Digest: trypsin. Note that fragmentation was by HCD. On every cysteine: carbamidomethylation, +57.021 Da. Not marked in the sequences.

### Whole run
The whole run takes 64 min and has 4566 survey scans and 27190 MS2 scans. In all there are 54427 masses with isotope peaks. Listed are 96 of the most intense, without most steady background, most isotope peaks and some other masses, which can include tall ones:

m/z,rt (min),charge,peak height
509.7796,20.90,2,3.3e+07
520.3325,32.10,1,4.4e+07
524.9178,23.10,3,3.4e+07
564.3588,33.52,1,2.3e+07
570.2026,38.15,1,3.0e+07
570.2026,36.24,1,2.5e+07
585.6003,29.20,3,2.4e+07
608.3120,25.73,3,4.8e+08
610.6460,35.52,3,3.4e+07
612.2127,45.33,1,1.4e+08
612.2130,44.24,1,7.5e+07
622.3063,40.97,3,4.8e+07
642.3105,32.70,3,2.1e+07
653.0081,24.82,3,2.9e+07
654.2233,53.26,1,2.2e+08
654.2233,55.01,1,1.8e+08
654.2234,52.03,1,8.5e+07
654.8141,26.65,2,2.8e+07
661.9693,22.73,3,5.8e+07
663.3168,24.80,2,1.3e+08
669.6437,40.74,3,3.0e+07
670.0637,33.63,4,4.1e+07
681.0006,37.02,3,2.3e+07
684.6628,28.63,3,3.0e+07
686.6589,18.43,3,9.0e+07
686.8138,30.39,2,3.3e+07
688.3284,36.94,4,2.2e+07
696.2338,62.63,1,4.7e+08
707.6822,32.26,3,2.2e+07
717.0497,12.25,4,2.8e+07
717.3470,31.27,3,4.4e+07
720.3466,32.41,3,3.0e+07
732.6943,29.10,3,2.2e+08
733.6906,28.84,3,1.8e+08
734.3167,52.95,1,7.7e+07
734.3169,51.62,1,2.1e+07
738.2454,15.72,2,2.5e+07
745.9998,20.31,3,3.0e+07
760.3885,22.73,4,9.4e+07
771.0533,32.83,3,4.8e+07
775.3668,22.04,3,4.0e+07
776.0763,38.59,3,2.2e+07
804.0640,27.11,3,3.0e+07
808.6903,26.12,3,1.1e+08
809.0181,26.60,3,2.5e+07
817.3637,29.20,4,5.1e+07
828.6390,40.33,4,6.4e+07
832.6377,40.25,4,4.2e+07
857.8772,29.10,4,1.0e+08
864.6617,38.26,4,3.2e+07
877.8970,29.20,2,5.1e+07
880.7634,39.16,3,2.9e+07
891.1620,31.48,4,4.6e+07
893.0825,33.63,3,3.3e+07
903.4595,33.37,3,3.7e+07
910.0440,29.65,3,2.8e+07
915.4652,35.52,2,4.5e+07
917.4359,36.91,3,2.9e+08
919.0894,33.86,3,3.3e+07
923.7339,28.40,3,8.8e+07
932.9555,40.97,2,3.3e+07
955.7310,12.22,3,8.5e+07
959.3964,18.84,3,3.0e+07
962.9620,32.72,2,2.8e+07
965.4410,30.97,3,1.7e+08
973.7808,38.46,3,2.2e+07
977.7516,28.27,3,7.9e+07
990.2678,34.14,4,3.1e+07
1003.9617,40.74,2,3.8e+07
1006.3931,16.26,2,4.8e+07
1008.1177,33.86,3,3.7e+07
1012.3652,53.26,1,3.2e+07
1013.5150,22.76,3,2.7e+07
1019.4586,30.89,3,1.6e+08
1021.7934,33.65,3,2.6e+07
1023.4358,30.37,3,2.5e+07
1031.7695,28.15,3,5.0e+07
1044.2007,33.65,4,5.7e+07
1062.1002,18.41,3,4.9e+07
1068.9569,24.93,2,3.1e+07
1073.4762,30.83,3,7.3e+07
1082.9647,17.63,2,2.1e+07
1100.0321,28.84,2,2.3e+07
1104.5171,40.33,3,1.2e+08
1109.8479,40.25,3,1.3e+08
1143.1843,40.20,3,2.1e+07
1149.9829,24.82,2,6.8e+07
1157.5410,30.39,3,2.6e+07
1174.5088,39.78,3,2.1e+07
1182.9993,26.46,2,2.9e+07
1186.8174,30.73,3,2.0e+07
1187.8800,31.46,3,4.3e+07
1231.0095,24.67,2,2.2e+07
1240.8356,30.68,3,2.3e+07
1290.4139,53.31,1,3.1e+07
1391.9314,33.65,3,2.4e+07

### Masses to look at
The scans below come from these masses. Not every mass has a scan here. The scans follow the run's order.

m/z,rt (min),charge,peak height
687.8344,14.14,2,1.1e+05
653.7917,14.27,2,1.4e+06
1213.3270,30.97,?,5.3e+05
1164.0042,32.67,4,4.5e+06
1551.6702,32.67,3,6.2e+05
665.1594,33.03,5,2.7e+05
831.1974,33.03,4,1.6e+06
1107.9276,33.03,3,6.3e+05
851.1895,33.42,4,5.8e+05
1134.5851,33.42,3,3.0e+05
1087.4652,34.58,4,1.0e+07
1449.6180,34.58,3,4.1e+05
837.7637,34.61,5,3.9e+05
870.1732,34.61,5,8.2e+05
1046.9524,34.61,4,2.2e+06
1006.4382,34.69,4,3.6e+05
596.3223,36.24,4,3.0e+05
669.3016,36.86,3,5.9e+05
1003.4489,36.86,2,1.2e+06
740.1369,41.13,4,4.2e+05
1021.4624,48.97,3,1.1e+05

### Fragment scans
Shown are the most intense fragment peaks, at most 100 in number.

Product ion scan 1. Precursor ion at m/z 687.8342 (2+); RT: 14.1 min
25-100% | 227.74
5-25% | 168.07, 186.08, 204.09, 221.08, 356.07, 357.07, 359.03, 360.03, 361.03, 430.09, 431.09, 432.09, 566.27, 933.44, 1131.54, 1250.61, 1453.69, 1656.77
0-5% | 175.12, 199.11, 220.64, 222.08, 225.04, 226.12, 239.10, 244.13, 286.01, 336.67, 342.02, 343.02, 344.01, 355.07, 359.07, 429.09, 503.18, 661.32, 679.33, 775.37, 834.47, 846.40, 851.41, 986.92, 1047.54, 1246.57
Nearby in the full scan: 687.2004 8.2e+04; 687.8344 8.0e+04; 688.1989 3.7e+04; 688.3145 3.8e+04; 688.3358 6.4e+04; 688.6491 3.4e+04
Possible peptides:
1) KDPTSANSTGPSGR 90%
Fragment annotation:
y12++: 566.27
y12: 1131.54
y10: 933.44
y8: 775.37
b2-H2O: 226.12
y1: 175.12
prec-NH3++: 679.33
y13: 1246.57
b2: 244.13
y9: 846.40
y7: 661.32

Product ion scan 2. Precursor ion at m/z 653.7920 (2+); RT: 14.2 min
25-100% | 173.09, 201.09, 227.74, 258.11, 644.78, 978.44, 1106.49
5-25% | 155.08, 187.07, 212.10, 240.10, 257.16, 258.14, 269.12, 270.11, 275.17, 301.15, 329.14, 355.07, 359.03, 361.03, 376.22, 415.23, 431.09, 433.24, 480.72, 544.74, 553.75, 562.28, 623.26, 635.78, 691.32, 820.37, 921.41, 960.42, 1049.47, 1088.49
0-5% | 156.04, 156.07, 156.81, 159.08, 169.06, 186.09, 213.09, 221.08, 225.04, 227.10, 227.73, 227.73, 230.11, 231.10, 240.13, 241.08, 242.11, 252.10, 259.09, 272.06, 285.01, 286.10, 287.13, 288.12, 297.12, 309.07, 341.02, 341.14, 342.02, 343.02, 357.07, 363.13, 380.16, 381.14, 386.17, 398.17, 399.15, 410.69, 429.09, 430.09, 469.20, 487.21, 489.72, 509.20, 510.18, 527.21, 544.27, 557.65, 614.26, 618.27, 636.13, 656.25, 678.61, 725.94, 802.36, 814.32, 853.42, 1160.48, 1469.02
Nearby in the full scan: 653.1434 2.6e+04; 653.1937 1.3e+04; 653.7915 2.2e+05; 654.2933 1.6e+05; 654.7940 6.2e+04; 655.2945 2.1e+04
Possible peptides:
1) AEGAGTEEEGTQK 99%
Fragment annotation:
a2: 173.09
y9: 978.44
b2: 201.09
b3: 258.11
y11: 1106.49
prec-H2O++: 644.78
y11++: 553.75
y7: 820.37
y4: 433.24
y6: 691.32
b4: 329.14
y8: 921.41
y11-H2O++: 544.74
a4: 301.15
y5: 562.28
y10: 1049.47
y2-NH3: 258.14
y9-H2O: 960.42
y3: 376.22
internal-EG: 187.07
internal-GTQ-H2O: 269.12
y4-H2O: 415.23
internal-GTE-H2O: 270.11
b3-H2O: 240.10
y11-H2O: 1088.49
y2: 275.17
y2-H2O: 257.16
y9-H2O++: 480.72
b5: 386.17
internal-GT: 159.08
internal-EG-H2O: 169.06
y12++: 618.27
y7-H2O: 802.36
internal-TE: 231.10
a3: 230.11
internal-EE: 259.09
internal-EE-H2O: 241.08
y5-H2O: 544.27
internal-GTQ: 287.13
b6: 487.21
internal-GAG: 186.09
internal-TE-H2O: 213.09
b6-H2O: 469.20
y9++: 489.72
internal-GTE: 288.12
y7++: 410.69

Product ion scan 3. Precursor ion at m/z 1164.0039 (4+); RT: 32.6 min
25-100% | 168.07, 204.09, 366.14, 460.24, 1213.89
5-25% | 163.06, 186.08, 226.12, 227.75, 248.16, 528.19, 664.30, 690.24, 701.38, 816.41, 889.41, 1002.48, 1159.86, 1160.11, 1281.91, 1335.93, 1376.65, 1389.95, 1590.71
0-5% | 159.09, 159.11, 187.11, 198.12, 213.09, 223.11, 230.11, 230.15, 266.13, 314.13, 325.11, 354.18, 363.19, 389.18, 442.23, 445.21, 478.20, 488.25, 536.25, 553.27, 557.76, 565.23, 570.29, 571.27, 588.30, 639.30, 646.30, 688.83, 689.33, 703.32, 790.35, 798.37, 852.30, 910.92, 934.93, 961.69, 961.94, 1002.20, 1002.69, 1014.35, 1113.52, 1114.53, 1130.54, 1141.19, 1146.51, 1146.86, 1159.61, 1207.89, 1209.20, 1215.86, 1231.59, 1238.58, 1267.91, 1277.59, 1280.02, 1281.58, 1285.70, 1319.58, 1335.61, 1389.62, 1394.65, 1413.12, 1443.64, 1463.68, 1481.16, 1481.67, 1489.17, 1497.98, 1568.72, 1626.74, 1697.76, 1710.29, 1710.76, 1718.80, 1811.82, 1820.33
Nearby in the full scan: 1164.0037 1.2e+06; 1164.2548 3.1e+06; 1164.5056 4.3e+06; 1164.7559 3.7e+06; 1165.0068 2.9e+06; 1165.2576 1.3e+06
Possible peptides:
1) VSPDHQPQPQYVSYN[+1216.4229]QSSYTQWDLQPDTK 90%
Fragment annotation:
HexNAc oxonium: 204.09
y4: 460.24
Y1+++: 1213.89
HexNAc-2H2O oxonium: 168.07
HexHexNAc oxonium: 366.14
HexNAc-H2O oxonium: 186.08
y2: 248.16
b6: 664.30
Hex2HexNAc oxonium: 528.19
b8: 889.41
y8: 1002.48
internal-QP: 226.12
y7: 816.41
b12: 1376.65
Y2+++ isotope: 1281.91
Y3+++ isotope: 1335.93
Y4+++ isotope: 1389.95
y6: 701.38
y5: 588.30
y10: 1231.59
internal-PDHQ: 478.20
b10: 1114.53
y5-NH3: 571.27
internal-PQY: 389.18
Y1++: 1820.33
y13: 1568.72
b11: 1277.59
Y0++: 1718.80
internal-PD: 213.09
b11++: 639.30
y11: 1394.65
y9: 1130.54
b12++ isotope: 689.33
internal-PDHQPQ: 703.32
y5-H2O: 570.29
internal-PDT: 314.13
y2-H2O: 230.15
internal-TQ: 230.11
b12++: 688.83
y4-H2O: 442.23
Y2+++: 1281.58
internal-PQYV: 488.25
b5: 536.25
imm W: 159.09
Y3+++: 1335.61
y3: 363.19
Y4+++: 1389.62
b13: 1463.68
internal-HQ: 266.13
b25++: 1489.17
Y5+++: 1443.64
b14: 1626.74
b2: 187.11
internal-QPQ: 354.18
a2: 159.11
y9-NH3: 1113.52
b6-H2O: 646.30
b10++: 557.76
b8++: 445.21
b16++: 934.93
internal-QP-CO: 198.12

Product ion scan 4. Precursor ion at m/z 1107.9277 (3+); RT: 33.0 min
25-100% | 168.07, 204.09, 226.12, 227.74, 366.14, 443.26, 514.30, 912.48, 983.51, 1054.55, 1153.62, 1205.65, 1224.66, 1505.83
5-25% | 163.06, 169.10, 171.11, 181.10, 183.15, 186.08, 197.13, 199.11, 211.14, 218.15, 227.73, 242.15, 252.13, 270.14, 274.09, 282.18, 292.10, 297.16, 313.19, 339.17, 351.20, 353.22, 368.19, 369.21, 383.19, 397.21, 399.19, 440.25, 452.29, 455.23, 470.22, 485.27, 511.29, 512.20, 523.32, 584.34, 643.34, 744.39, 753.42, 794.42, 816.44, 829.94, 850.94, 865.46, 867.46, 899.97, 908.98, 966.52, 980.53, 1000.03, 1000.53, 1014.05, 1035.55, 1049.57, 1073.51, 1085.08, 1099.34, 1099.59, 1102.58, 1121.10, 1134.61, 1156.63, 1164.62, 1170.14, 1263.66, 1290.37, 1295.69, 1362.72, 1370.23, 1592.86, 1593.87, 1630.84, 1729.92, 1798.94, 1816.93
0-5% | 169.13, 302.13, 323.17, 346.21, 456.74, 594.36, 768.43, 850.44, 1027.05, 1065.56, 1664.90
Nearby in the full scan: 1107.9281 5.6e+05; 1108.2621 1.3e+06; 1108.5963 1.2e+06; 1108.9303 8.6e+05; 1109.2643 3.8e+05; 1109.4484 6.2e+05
Possible peptides:
1) VPATSKPSPTPTPTPAGAASPLAAVAAPATEAPQAK 99%
Fragment annotation:
y9: 912.48
y4: 443.26
y11: 1054.55
y10: 983.51
internal-PQ: 226.12
y5: 514.30
b27++: 1205.65
y13: 1224.66
y12: 1153.62
y16: 1505.83
internal-APQ: 297.16
internal-PLA: 282.18
b26++: 1170.14
b25++: 1134.61
b24++: 1085.08
y14: 1295.69
internal-PL-CO: 183.15
internal-PA: 169.10
internal-PAT: 270.14
b23++: 1049.57
b20++: 908.98
internal-PATSK: 485.27
internal-PLAA: 353.22
internal-PL: 211.14
b20: 1816.93
internal-APQA: 368.19
b12: 1164.62
b19++: 865.46
internal-AV: 171.11
b6: 584.34
y7: 744.39
b14: 1362.72
internal-PT: 199.11
internal-PAGAAS: 455.23
internal-PLAAV: 452.29
internal-PLAAVA: 523.32
b20-H2O++: 899.97
b2: 197.13
internal-PATEA: 470.22
y2: 218.15
internal-AAV: 242.15
b19: 1729.92
internal-PATE: 399.19
b22++: 1014.05
y17 isotope: 1593.87
b4: 369.21
internal-PAT-H2O: 252.13
y16++: 753.42
y17: 1592.86
y6: 643.34
b10: 966.52
b18++: 829.94
y25-H2O++: 1121.10
internal-PT-H2O: 181.10
b20-H2O: 1798.94
b17++: 794.42
b4-H2O: 351.20
y22++: 980.53
internal-PSPT: 383.19
internal-PTPT: 397.21
internal-SKP: 313.19
a2: 169.13
b8: 768.43
y3: 346.21
y9++: 456.74
internal-ATE: 302.13

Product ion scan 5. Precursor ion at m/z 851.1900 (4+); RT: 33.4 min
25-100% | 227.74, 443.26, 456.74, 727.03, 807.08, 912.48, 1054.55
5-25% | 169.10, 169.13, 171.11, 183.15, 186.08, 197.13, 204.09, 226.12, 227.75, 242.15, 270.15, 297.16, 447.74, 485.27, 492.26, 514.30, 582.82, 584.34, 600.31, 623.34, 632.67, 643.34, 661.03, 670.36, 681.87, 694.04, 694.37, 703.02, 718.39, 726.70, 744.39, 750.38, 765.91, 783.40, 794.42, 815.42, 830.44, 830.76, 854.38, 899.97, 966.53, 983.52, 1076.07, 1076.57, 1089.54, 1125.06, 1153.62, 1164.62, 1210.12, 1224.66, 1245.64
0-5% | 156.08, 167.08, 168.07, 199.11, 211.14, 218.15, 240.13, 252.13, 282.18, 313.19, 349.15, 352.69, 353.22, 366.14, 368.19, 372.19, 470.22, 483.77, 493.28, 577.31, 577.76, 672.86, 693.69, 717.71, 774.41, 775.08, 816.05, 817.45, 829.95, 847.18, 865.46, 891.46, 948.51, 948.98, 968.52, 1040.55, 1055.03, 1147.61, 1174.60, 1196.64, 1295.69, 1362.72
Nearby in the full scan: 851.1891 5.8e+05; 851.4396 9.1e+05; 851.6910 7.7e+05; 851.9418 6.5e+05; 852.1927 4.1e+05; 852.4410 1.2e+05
Compared with scan 4, this peptide measures about 79.97 Da heavier. The peaks in common include that scan's y7, y9, y9++, y10, y11, y12, y13 and y14. Moved by the same mass, divided by the ion's charge: that scan's b23++ to 1089.54, b24++ to 1125.06, b25++ to 1174.60, b26++ to 1210.12, b27++ to 1245.64.
Possible peptides:
1) VPATSKPSPTPTPTPAGAAS[+79.9663]PLAAVAAPATEAPQAK 95%
Fragment annotation:
y9: 912.48
y4: 443.26
y9++: 456.74
y11: 1054.55
y10: 983.52
b20-H3PO4++: 899.97
internal-PQ: 226.12
b24++: 1125.06
b27++: 1245.64
y5: 514.30
b14++: 681.87
internal-AV: 171.11
internal-PA: 169.10
y10++: 492.26
internal-APQ: 297.16
b12++: 582.82
b24-H3PO4++ isotope: 1076.57
internal-AAV: 242.15
internal-PAT: 270.15
internal-PL-CO: 183.15
y7: 744.39
y12: 1153.62
b10: 966.53
y8: 815.42
y13: 1224.66
a2: 169.13
y9-H2O++: 447.74
b23++: 1089.54
y6: 643.34
b17++: 794.42
b6: 584.34
b2: 197.13
b26++: 1210.12
internal-PATSK: 485.27
b12: 1164.62
b16++: 765.91
b18++ isotope: 830.44
b24-H3PO4++: 1076.07
internal-PATEA: 470.22
y14: 1295.69
internal-PT: 199.11
b10++: 483.77
internal-APQA: 368.19
internal-PLA: 282.18
internal-PAT-H2O: 252.13
internal-SKP: 313.19
b14-H2O++: 672.86
b23-H3PO4++: 1040.55
b18++: 829.95
internal-PL: 211.14
b27-H3PO4++: 1196.64
y2: 218.15
y12++: 577.31
b14: 1362.72
b25++: 1174.60
internal-PLAA: 353.22
b10-H2O: 948.51
internal-AAP: 240.13

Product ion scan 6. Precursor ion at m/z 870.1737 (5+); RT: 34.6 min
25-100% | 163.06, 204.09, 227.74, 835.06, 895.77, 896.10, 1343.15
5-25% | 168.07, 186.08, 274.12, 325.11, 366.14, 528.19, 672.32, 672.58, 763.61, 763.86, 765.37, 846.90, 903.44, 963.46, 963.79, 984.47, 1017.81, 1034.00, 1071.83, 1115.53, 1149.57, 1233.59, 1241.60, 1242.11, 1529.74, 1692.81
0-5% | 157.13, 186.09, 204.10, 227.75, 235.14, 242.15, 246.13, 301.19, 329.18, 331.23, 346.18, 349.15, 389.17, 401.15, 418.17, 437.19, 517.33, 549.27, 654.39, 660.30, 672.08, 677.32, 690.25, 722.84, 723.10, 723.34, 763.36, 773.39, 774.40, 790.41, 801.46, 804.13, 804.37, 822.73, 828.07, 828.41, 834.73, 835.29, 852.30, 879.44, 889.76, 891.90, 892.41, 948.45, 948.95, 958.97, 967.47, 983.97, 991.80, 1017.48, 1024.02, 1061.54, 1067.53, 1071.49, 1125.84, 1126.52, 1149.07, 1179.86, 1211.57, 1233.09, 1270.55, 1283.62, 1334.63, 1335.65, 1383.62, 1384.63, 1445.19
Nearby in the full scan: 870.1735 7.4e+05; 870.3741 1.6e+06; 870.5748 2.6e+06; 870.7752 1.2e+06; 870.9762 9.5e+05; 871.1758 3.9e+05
Possible peptides:
1) AN[+1864.6342]YSLQIYPDESHYFHSVALK 90%
Fragment annotation:
HexNAc oxonium: 204.09
Y1+++ isotope: 896.10
Y1+++: 895.77
Y1++: 1343.15
HexNAc-2H2O oxonium: 168.07
HexHexNAc oxonium: 366.14
Y0++ isotope: 1242.11
HexNAc-H2O oxonium: 186.08
Y2+++ isotope: 963.79
y13: 1529.74
y13++: 765.37
Y0++: 1241.60
Y3+++ isotope: 1017.81
y14++: 846.90
Y1++++ isotope: 672.32
Y4+++ isotope: 1071.83
Hex2HexNAc oxonium: 528.19
y14: 1692.81
Y1++++ 2nd isotope: 672.58
Y3++++ isotope: 763.61
Y3++++ 2nd isotope: 763.86
Y2+++: 963.46
y19++ isotope: 1149.57
y15++: 903.44
Y2++++ isotope: 723.10
Y0+++ isotope: 828.41
y16++: 967.47
Y3+++: 1017.48
y18++: 1067.53
Y3++++: 763.36
b7: 790.41
y19++: 1149.07
Y1++++: 672.08
Y2++++ 2nd isotope: 723.34
internal-LQ: 242.15
b3: 349.15
y17++: 1024.02
b2: 186.09
Y4+++: 1071.49
y16-NH3++: 958.97
y6: 654.39
y7: 801.46
Y0+++: 828.07
internal-SLQ: 329.18
y3: 331.23
y5: 517.33
Y2++++: 722.84
b6: 677.32
b4-H2O: 418.17
b6-NH3: 660.30
b5: 549.27

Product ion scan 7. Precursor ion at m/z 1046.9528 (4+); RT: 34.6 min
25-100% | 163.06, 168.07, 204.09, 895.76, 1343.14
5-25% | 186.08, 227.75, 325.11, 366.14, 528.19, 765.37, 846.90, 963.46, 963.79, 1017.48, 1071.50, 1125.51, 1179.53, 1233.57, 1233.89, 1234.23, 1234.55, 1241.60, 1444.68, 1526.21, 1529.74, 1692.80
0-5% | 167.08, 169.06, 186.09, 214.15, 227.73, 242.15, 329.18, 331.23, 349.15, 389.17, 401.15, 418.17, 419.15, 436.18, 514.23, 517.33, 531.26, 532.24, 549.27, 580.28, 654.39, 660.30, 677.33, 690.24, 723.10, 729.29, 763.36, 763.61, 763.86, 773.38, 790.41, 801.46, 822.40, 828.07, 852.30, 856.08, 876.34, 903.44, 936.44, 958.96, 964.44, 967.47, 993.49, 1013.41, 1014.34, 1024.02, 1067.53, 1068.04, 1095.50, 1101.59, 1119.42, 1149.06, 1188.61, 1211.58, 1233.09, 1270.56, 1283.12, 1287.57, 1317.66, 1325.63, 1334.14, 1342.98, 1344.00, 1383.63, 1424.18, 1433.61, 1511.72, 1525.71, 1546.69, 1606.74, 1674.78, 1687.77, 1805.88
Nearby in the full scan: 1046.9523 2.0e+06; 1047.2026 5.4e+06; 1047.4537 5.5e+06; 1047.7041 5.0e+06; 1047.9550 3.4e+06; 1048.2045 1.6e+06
Possible peptides:
1) AN[+1702.5813]YSLQIYPDESHYFHSVALK 90%
Fragment annotation:
HexNAc oxonium: 204.09
Y1++: 1343.14
Y1+++: 895.76
HexNAc-2H2O oxonium: 168.07
HexHexNAc oxonium: 366.14
HexNAc-H2O oxonium: 186.08
y13: 1529.74
Y2+++ isotope: 963.79
Y0++: 1241.60
y14: 1692.80
y14++: 846.90
Y3+++: 1017.48
Hex2HexNAc oxonium: 528.19
Y3++ isotope: 1526.21
y13++: 765.37
Y4+++: 1071.50
Y5+++: 1125.51
Y2+++: 963.46
Y2++: 1444.68
y18++ isotope: 1068.04
b3: 349.15
internal-LQ: 242.15
y15++: 903.44
Y3++++ isotope: 763.61
y19++: 1149.06
b2: 186.09
Y3++: 1525.71
y16++: 967.47
b7-NH3: 773.38
y7: 801.46
Y3++++ 2nd isotope: 763.86
y18++: 1067.53
y15: 1805.88
y5: 517.33
y3: 331.23
Y4++: 1606.74
y6: 654.39
y11: 1317.66
b8-NH3: 936.44
b6: 677.33
b6-NH3: 660.30
b4-NH3: 419.15
b7: 790.41
y17++: 1024.02
b5-H2O: 531.26
y16-NH3++: 958.96
Y5++: 1687.77
y10: 1188.61
y9: 1101.59
internal-PDESHY: 729.29
b4-H2O: 418.17
b5: 549.27
Y0+++: 828.07
Y3++++: 763.36
internal-SLQ: 329.18
b5-NH3: 532.24
b4: 436.18
b2-NH3: 169.06
y13-H2O: 1511.72
internal-LQ-CO: 214.15
y14-H2O: 1674.78

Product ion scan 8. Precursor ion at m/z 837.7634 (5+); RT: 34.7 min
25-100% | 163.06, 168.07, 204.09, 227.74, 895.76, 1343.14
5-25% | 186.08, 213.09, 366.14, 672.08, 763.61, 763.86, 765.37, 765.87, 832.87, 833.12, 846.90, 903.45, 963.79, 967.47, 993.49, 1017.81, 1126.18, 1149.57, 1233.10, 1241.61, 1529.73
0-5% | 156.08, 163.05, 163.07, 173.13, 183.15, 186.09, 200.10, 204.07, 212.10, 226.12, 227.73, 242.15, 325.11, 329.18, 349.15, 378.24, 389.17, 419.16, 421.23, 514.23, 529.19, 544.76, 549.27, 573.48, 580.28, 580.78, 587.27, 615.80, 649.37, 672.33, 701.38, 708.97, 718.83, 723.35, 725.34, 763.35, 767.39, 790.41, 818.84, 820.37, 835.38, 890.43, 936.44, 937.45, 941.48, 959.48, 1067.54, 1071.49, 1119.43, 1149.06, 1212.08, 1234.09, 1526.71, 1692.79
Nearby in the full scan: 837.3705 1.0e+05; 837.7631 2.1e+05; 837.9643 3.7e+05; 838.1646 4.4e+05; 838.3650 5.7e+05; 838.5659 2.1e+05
Possible peptides:
1) AN[+1702.5813]YSLQIYPDESHYFHSVALK 90%
Fragment annotation:
HexNAc oxonium: 204.09
Y1+++: 895.76
Y1++: 1343.14
HexNAc-2H2O oxonium: 168.07
HexHexNAc oxonium: 366.14
HexNAc-H2O oxonium: 186.08
y14++: 846.90
Y0++: 1241.61
y13++ isotope: 765.87
y13: 1529.73
y13++: 765.37
y15++: 903.45
Y3++++ 2nd isotope: 763.86
Y1++++: 672.08
y16++: 967.47
internal-PD: 213.09
b14-NH3++: 832.87
y19++ isotope: 1149.57
Y3++++ isotope: 763.61
internal-LQ: 242.15
y14: 1692.79
y18++: 1067.54
internal-SLQ: 329.18
b2: 186.09
Y4+++: 1071.49
Y3++++: 763.35
Y1++++ isotope: 672.33
y19++: 1149.06
b3: 349.15
b8-NH3: 936.44
b7: 790.41
b5: 549.27
b4-NH3: 419.16

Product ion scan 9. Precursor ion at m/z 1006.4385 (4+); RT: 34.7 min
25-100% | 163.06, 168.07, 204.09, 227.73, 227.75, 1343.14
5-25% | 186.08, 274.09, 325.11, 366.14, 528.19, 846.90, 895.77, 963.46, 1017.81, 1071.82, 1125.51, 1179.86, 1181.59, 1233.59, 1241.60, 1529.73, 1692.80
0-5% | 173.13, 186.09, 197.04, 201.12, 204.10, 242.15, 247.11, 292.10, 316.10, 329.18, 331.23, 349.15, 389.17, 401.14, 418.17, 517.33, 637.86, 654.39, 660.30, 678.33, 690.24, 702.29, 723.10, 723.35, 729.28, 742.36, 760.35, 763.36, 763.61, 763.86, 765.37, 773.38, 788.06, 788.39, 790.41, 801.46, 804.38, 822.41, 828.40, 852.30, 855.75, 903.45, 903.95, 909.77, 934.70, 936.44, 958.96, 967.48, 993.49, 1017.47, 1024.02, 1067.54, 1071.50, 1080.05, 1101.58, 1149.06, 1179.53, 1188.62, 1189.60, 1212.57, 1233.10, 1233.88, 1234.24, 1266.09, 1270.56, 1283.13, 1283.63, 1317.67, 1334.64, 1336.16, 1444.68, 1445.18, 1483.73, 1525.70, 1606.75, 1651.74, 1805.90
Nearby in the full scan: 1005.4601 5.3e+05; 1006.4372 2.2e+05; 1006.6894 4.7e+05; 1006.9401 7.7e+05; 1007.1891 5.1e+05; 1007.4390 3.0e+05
Possible peptides:
1) ANYSLQIYPDESHYFHSVALK, glycosylated (about 1541 Da of glycan, composition uncertain) 90%
Fragment annotation:
HexNAc oxonium: 204.09
Y1++: 1343.14
HexNAc-2H2O oxonium: 168.07
HexHexNAc oxonium: 366.14
Y1+++: 895.77
HexNAc-H2O oxonium: 186.08
Y0++: 1241.60
y13: 1529.73
Y3+++ isotope: 1017.81
y14++: 846.90
y14: 1692.80
Y2+++: 963.46
Hex2HexNAc oxonium: 528.19
Y5+++: 1125.51
Y3+++: 1017.47
y13++: 765.37
Y2++ isotope: 1445.18
b3: 349.15
y15++ isotope: 903.95
internal-LQ: 242.15
Y4+++: 1071.50
y5: 517.33
y19++: 1149.06
b7-NH3: 773.38
y6: 654.39
y7: 801.46
y16++: 967.48
y15++: 903.45
Y3++++ 2nd isotope: 763.86
y18++: 1067.54
b6-NH3: 660.30
Y3++++: 763.36
y15: 1805.90
y16-NH3++: 958.96
Y3++++ isotope: 763.61
Y3++: 1525.70
b2: 186.09
internal-PDESHY: 729.28
Y2++: 1444.68
b4-H2O: 418.17
internal-SLQ: 329.18
internal-SL-CO: 173.13
y9: 1101.58
y11: 1317.67
y20+++: 804.38
Y4++: 1606.75
internal-SL: 201.12
b8-NH3: 936.44
y17++: 1024.02
y3: 331.23
b7: 790.41
y10: 1188.62

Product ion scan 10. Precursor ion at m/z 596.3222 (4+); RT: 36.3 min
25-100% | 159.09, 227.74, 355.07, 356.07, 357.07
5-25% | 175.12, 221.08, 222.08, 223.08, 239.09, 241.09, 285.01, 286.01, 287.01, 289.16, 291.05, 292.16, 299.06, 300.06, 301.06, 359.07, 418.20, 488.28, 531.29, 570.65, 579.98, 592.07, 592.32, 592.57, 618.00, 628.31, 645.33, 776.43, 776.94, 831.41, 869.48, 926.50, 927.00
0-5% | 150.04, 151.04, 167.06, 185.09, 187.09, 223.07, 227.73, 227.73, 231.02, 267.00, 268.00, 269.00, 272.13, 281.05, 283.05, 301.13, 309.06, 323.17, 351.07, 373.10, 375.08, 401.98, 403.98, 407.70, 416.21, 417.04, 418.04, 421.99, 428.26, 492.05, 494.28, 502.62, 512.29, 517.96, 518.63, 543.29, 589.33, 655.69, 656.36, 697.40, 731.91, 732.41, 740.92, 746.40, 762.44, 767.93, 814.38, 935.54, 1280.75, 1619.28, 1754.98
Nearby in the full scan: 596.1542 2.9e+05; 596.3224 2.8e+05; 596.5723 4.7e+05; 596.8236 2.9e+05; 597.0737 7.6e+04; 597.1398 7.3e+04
Possible peptides:
1) [+42.0106]-AAYKLVLIRHGESAWNLENR 99%
Fragment annotation:
imm W: 159.09
y5: 645.33
y3: 418.20
b14++ isotope: 776.94
prec-NH3++++ isotope: 592.32
b14++: 776.43
y4: 531.29
prec-NH3++++ 2nd isotope: 592.57
prec-NH3++++: 592.07
y2: 289.16
b16+++: 618.00
y6: 831.41
y5-NH3: 628.31
b15+++: 579.98
b16++ isotope: 927.00
y1: 175.12
b15++: 869.48
b16++: 926.50
b13++: 740.92
b17+++: 655.69
b14+++: 517.96
y6-NH3++: 407.70
y5++: 323.17
b13+++: 494.28
y6++: 416.21
b12++: 697.40
b13-H2O++ isotope: 732.41
b13-H2O++: 731.91
b5: 589.33
y2-NH3: 272.13
b2: 185.09
y6-NH3: 814.38

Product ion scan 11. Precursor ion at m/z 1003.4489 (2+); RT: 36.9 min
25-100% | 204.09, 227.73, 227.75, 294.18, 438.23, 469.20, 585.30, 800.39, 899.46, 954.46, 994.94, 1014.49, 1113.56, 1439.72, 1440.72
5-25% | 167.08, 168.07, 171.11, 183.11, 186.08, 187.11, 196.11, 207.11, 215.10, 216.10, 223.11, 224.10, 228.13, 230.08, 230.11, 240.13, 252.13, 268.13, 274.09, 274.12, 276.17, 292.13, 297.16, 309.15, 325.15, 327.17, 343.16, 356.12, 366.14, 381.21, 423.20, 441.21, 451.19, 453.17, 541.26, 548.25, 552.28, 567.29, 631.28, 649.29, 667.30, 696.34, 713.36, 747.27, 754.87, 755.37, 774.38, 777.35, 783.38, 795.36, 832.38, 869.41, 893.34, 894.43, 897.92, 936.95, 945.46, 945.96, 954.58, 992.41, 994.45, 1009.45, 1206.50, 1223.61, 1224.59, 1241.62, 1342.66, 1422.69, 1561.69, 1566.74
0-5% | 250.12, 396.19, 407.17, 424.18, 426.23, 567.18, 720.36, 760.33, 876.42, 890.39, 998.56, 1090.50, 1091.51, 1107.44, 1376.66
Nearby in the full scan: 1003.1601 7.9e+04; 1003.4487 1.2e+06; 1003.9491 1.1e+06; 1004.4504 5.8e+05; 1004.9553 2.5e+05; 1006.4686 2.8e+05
Possible peptides:
1) LGGDGS[+79.9663]PTQVDVSQFGSFK 99%
Fragment annotation:
y9: 1014.49
prec-H3PO4++: 954.46
y7: 800.39
y10: 1113.56
y4: 438.23
y5: 585.30
y13 isotope: 1440.72
y13: 1439.72
b6-H3PO4: 469.20
prec-NH3++: 994.94
y2: 294.18
y8: 899.46
y11: 1241.62
prec-H2O++: 994.45
y15-H3PO4++: 783.38
b2: 171.11
y3: 381.21
y12: 1342.66
b4: 343.16
internal-SQ: 216.10
y6: 713.36
b8-H3PO4: 667.30
b9-H3PO4: 795.36
internal-FGS: 292.13
b10: 992.41
internal-PTQVD: 541.26
b10-H3PO4: 894.43
y11-NH3: 1224.59
internal-PTQ-H2O: 309.15
internal-PTQ: 327.17
b9: 893.34
internal-TQ: 230.11
y6-NH3: 696.34
b3: 228.13
y18-H3PO4++: 897.92
y14-H3PO4++ isotope: 755.37
b4-H2O: 325.15
y13-NH3: 1422.69
b11-H3PO4: 1009.45
b12: 1206.50
internal-GGD: 230.08
internal-VS: 187.11
b8-H2O: 747.27
internal-VD: 215.10
y11-H2O: 1223.61
y14-H3PO4++: 754.87
internal-FGS-H2O: 274.12
y17-H3PO4++: 869.41
y15++: 832.38
y2-H2O: 276.17
y5-H2O: 567.29
internal-PTQV: 426.23
y13++: 720.36
b6: 567.18
b11: 1107.44

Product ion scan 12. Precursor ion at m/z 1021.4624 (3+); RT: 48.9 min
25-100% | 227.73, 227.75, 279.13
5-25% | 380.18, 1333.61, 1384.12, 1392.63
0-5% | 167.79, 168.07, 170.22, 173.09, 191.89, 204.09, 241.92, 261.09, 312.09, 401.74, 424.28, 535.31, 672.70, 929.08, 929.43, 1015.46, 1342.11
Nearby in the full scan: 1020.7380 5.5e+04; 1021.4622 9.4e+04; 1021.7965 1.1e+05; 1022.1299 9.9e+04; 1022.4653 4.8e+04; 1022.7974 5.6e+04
Possible peptides:
1) METYCNSGSTDTSSVINAVTHALTAATPY 60%
Fragment annotation:
y2: 279.13
y3: 380.18
b27-NH3++: 1384.12
b27++: 1392.63
b26++: 1342.11
b2: 261.09
prec-H2O+++: 1015.46
internal-TA: 173.09

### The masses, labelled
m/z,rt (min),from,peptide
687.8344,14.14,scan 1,KDPTSANSTGPSGR
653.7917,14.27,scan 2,AEGAGTEEEGTQK
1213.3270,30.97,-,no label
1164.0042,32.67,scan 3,VSPDHQPQPQYVSYN[+1216.4229]QSSYTQWDLQPDTK
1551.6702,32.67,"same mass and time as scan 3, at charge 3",VSPDHQPQPQYVSYN[+1216.4229]QSSYTQWDLQPDTK
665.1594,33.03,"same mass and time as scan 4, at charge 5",VPATSKPSPTPTPTPAGAASPLAAVAAPATEAPQAK
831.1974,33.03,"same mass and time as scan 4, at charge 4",VPATSKPSPTPTPTPAGAASPLAAVAAPATEAPQAK
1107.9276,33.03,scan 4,VPATSKPSPTPTPTPAGAASPLAAVAAPATEAPQAK
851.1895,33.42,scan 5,VPATSKPSPTPTPTPAGAAS[+79.9663]PLAAVAAPATEAPQAK
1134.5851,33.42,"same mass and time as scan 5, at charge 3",VPATSKPSPTPTPTPAGAAS[+79.9663]PLAAVAAPATEAPQAK
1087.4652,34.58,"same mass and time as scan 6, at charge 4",AN[+1864.6342]YSLQIYPDESHYFHSVALK
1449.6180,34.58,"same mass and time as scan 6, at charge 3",AN[+1864.6342]YSLQIYPDESHYFHSVALK
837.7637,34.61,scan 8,AN[+1702.5813]YSLQIYPDESHYFHSVALK
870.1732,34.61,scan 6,AN[+1864.6342]YSLQIYPDESHYFHSVALK
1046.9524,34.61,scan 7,AN[+1702.5813]YSLQIYPDESHYFHSVALK
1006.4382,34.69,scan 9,ANYSLQIYPDESHYFHSVALK plus an N-glycan near 1541 Da; its composition is open
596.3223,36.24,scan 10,[+42.0106]-AAYKLVLIRHGESAWNLENR
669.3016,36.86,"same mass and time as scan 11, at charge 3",LGGDGS[+79.9663]PTQVDVSQFGSFK
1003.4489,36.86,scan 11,LGGDGS[+79.9663]PTQVDVSQFGSFK
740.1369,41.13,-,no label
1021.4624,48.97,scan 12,METYCNSGSTDTSSVINAVTHALTAATPY (uncertain)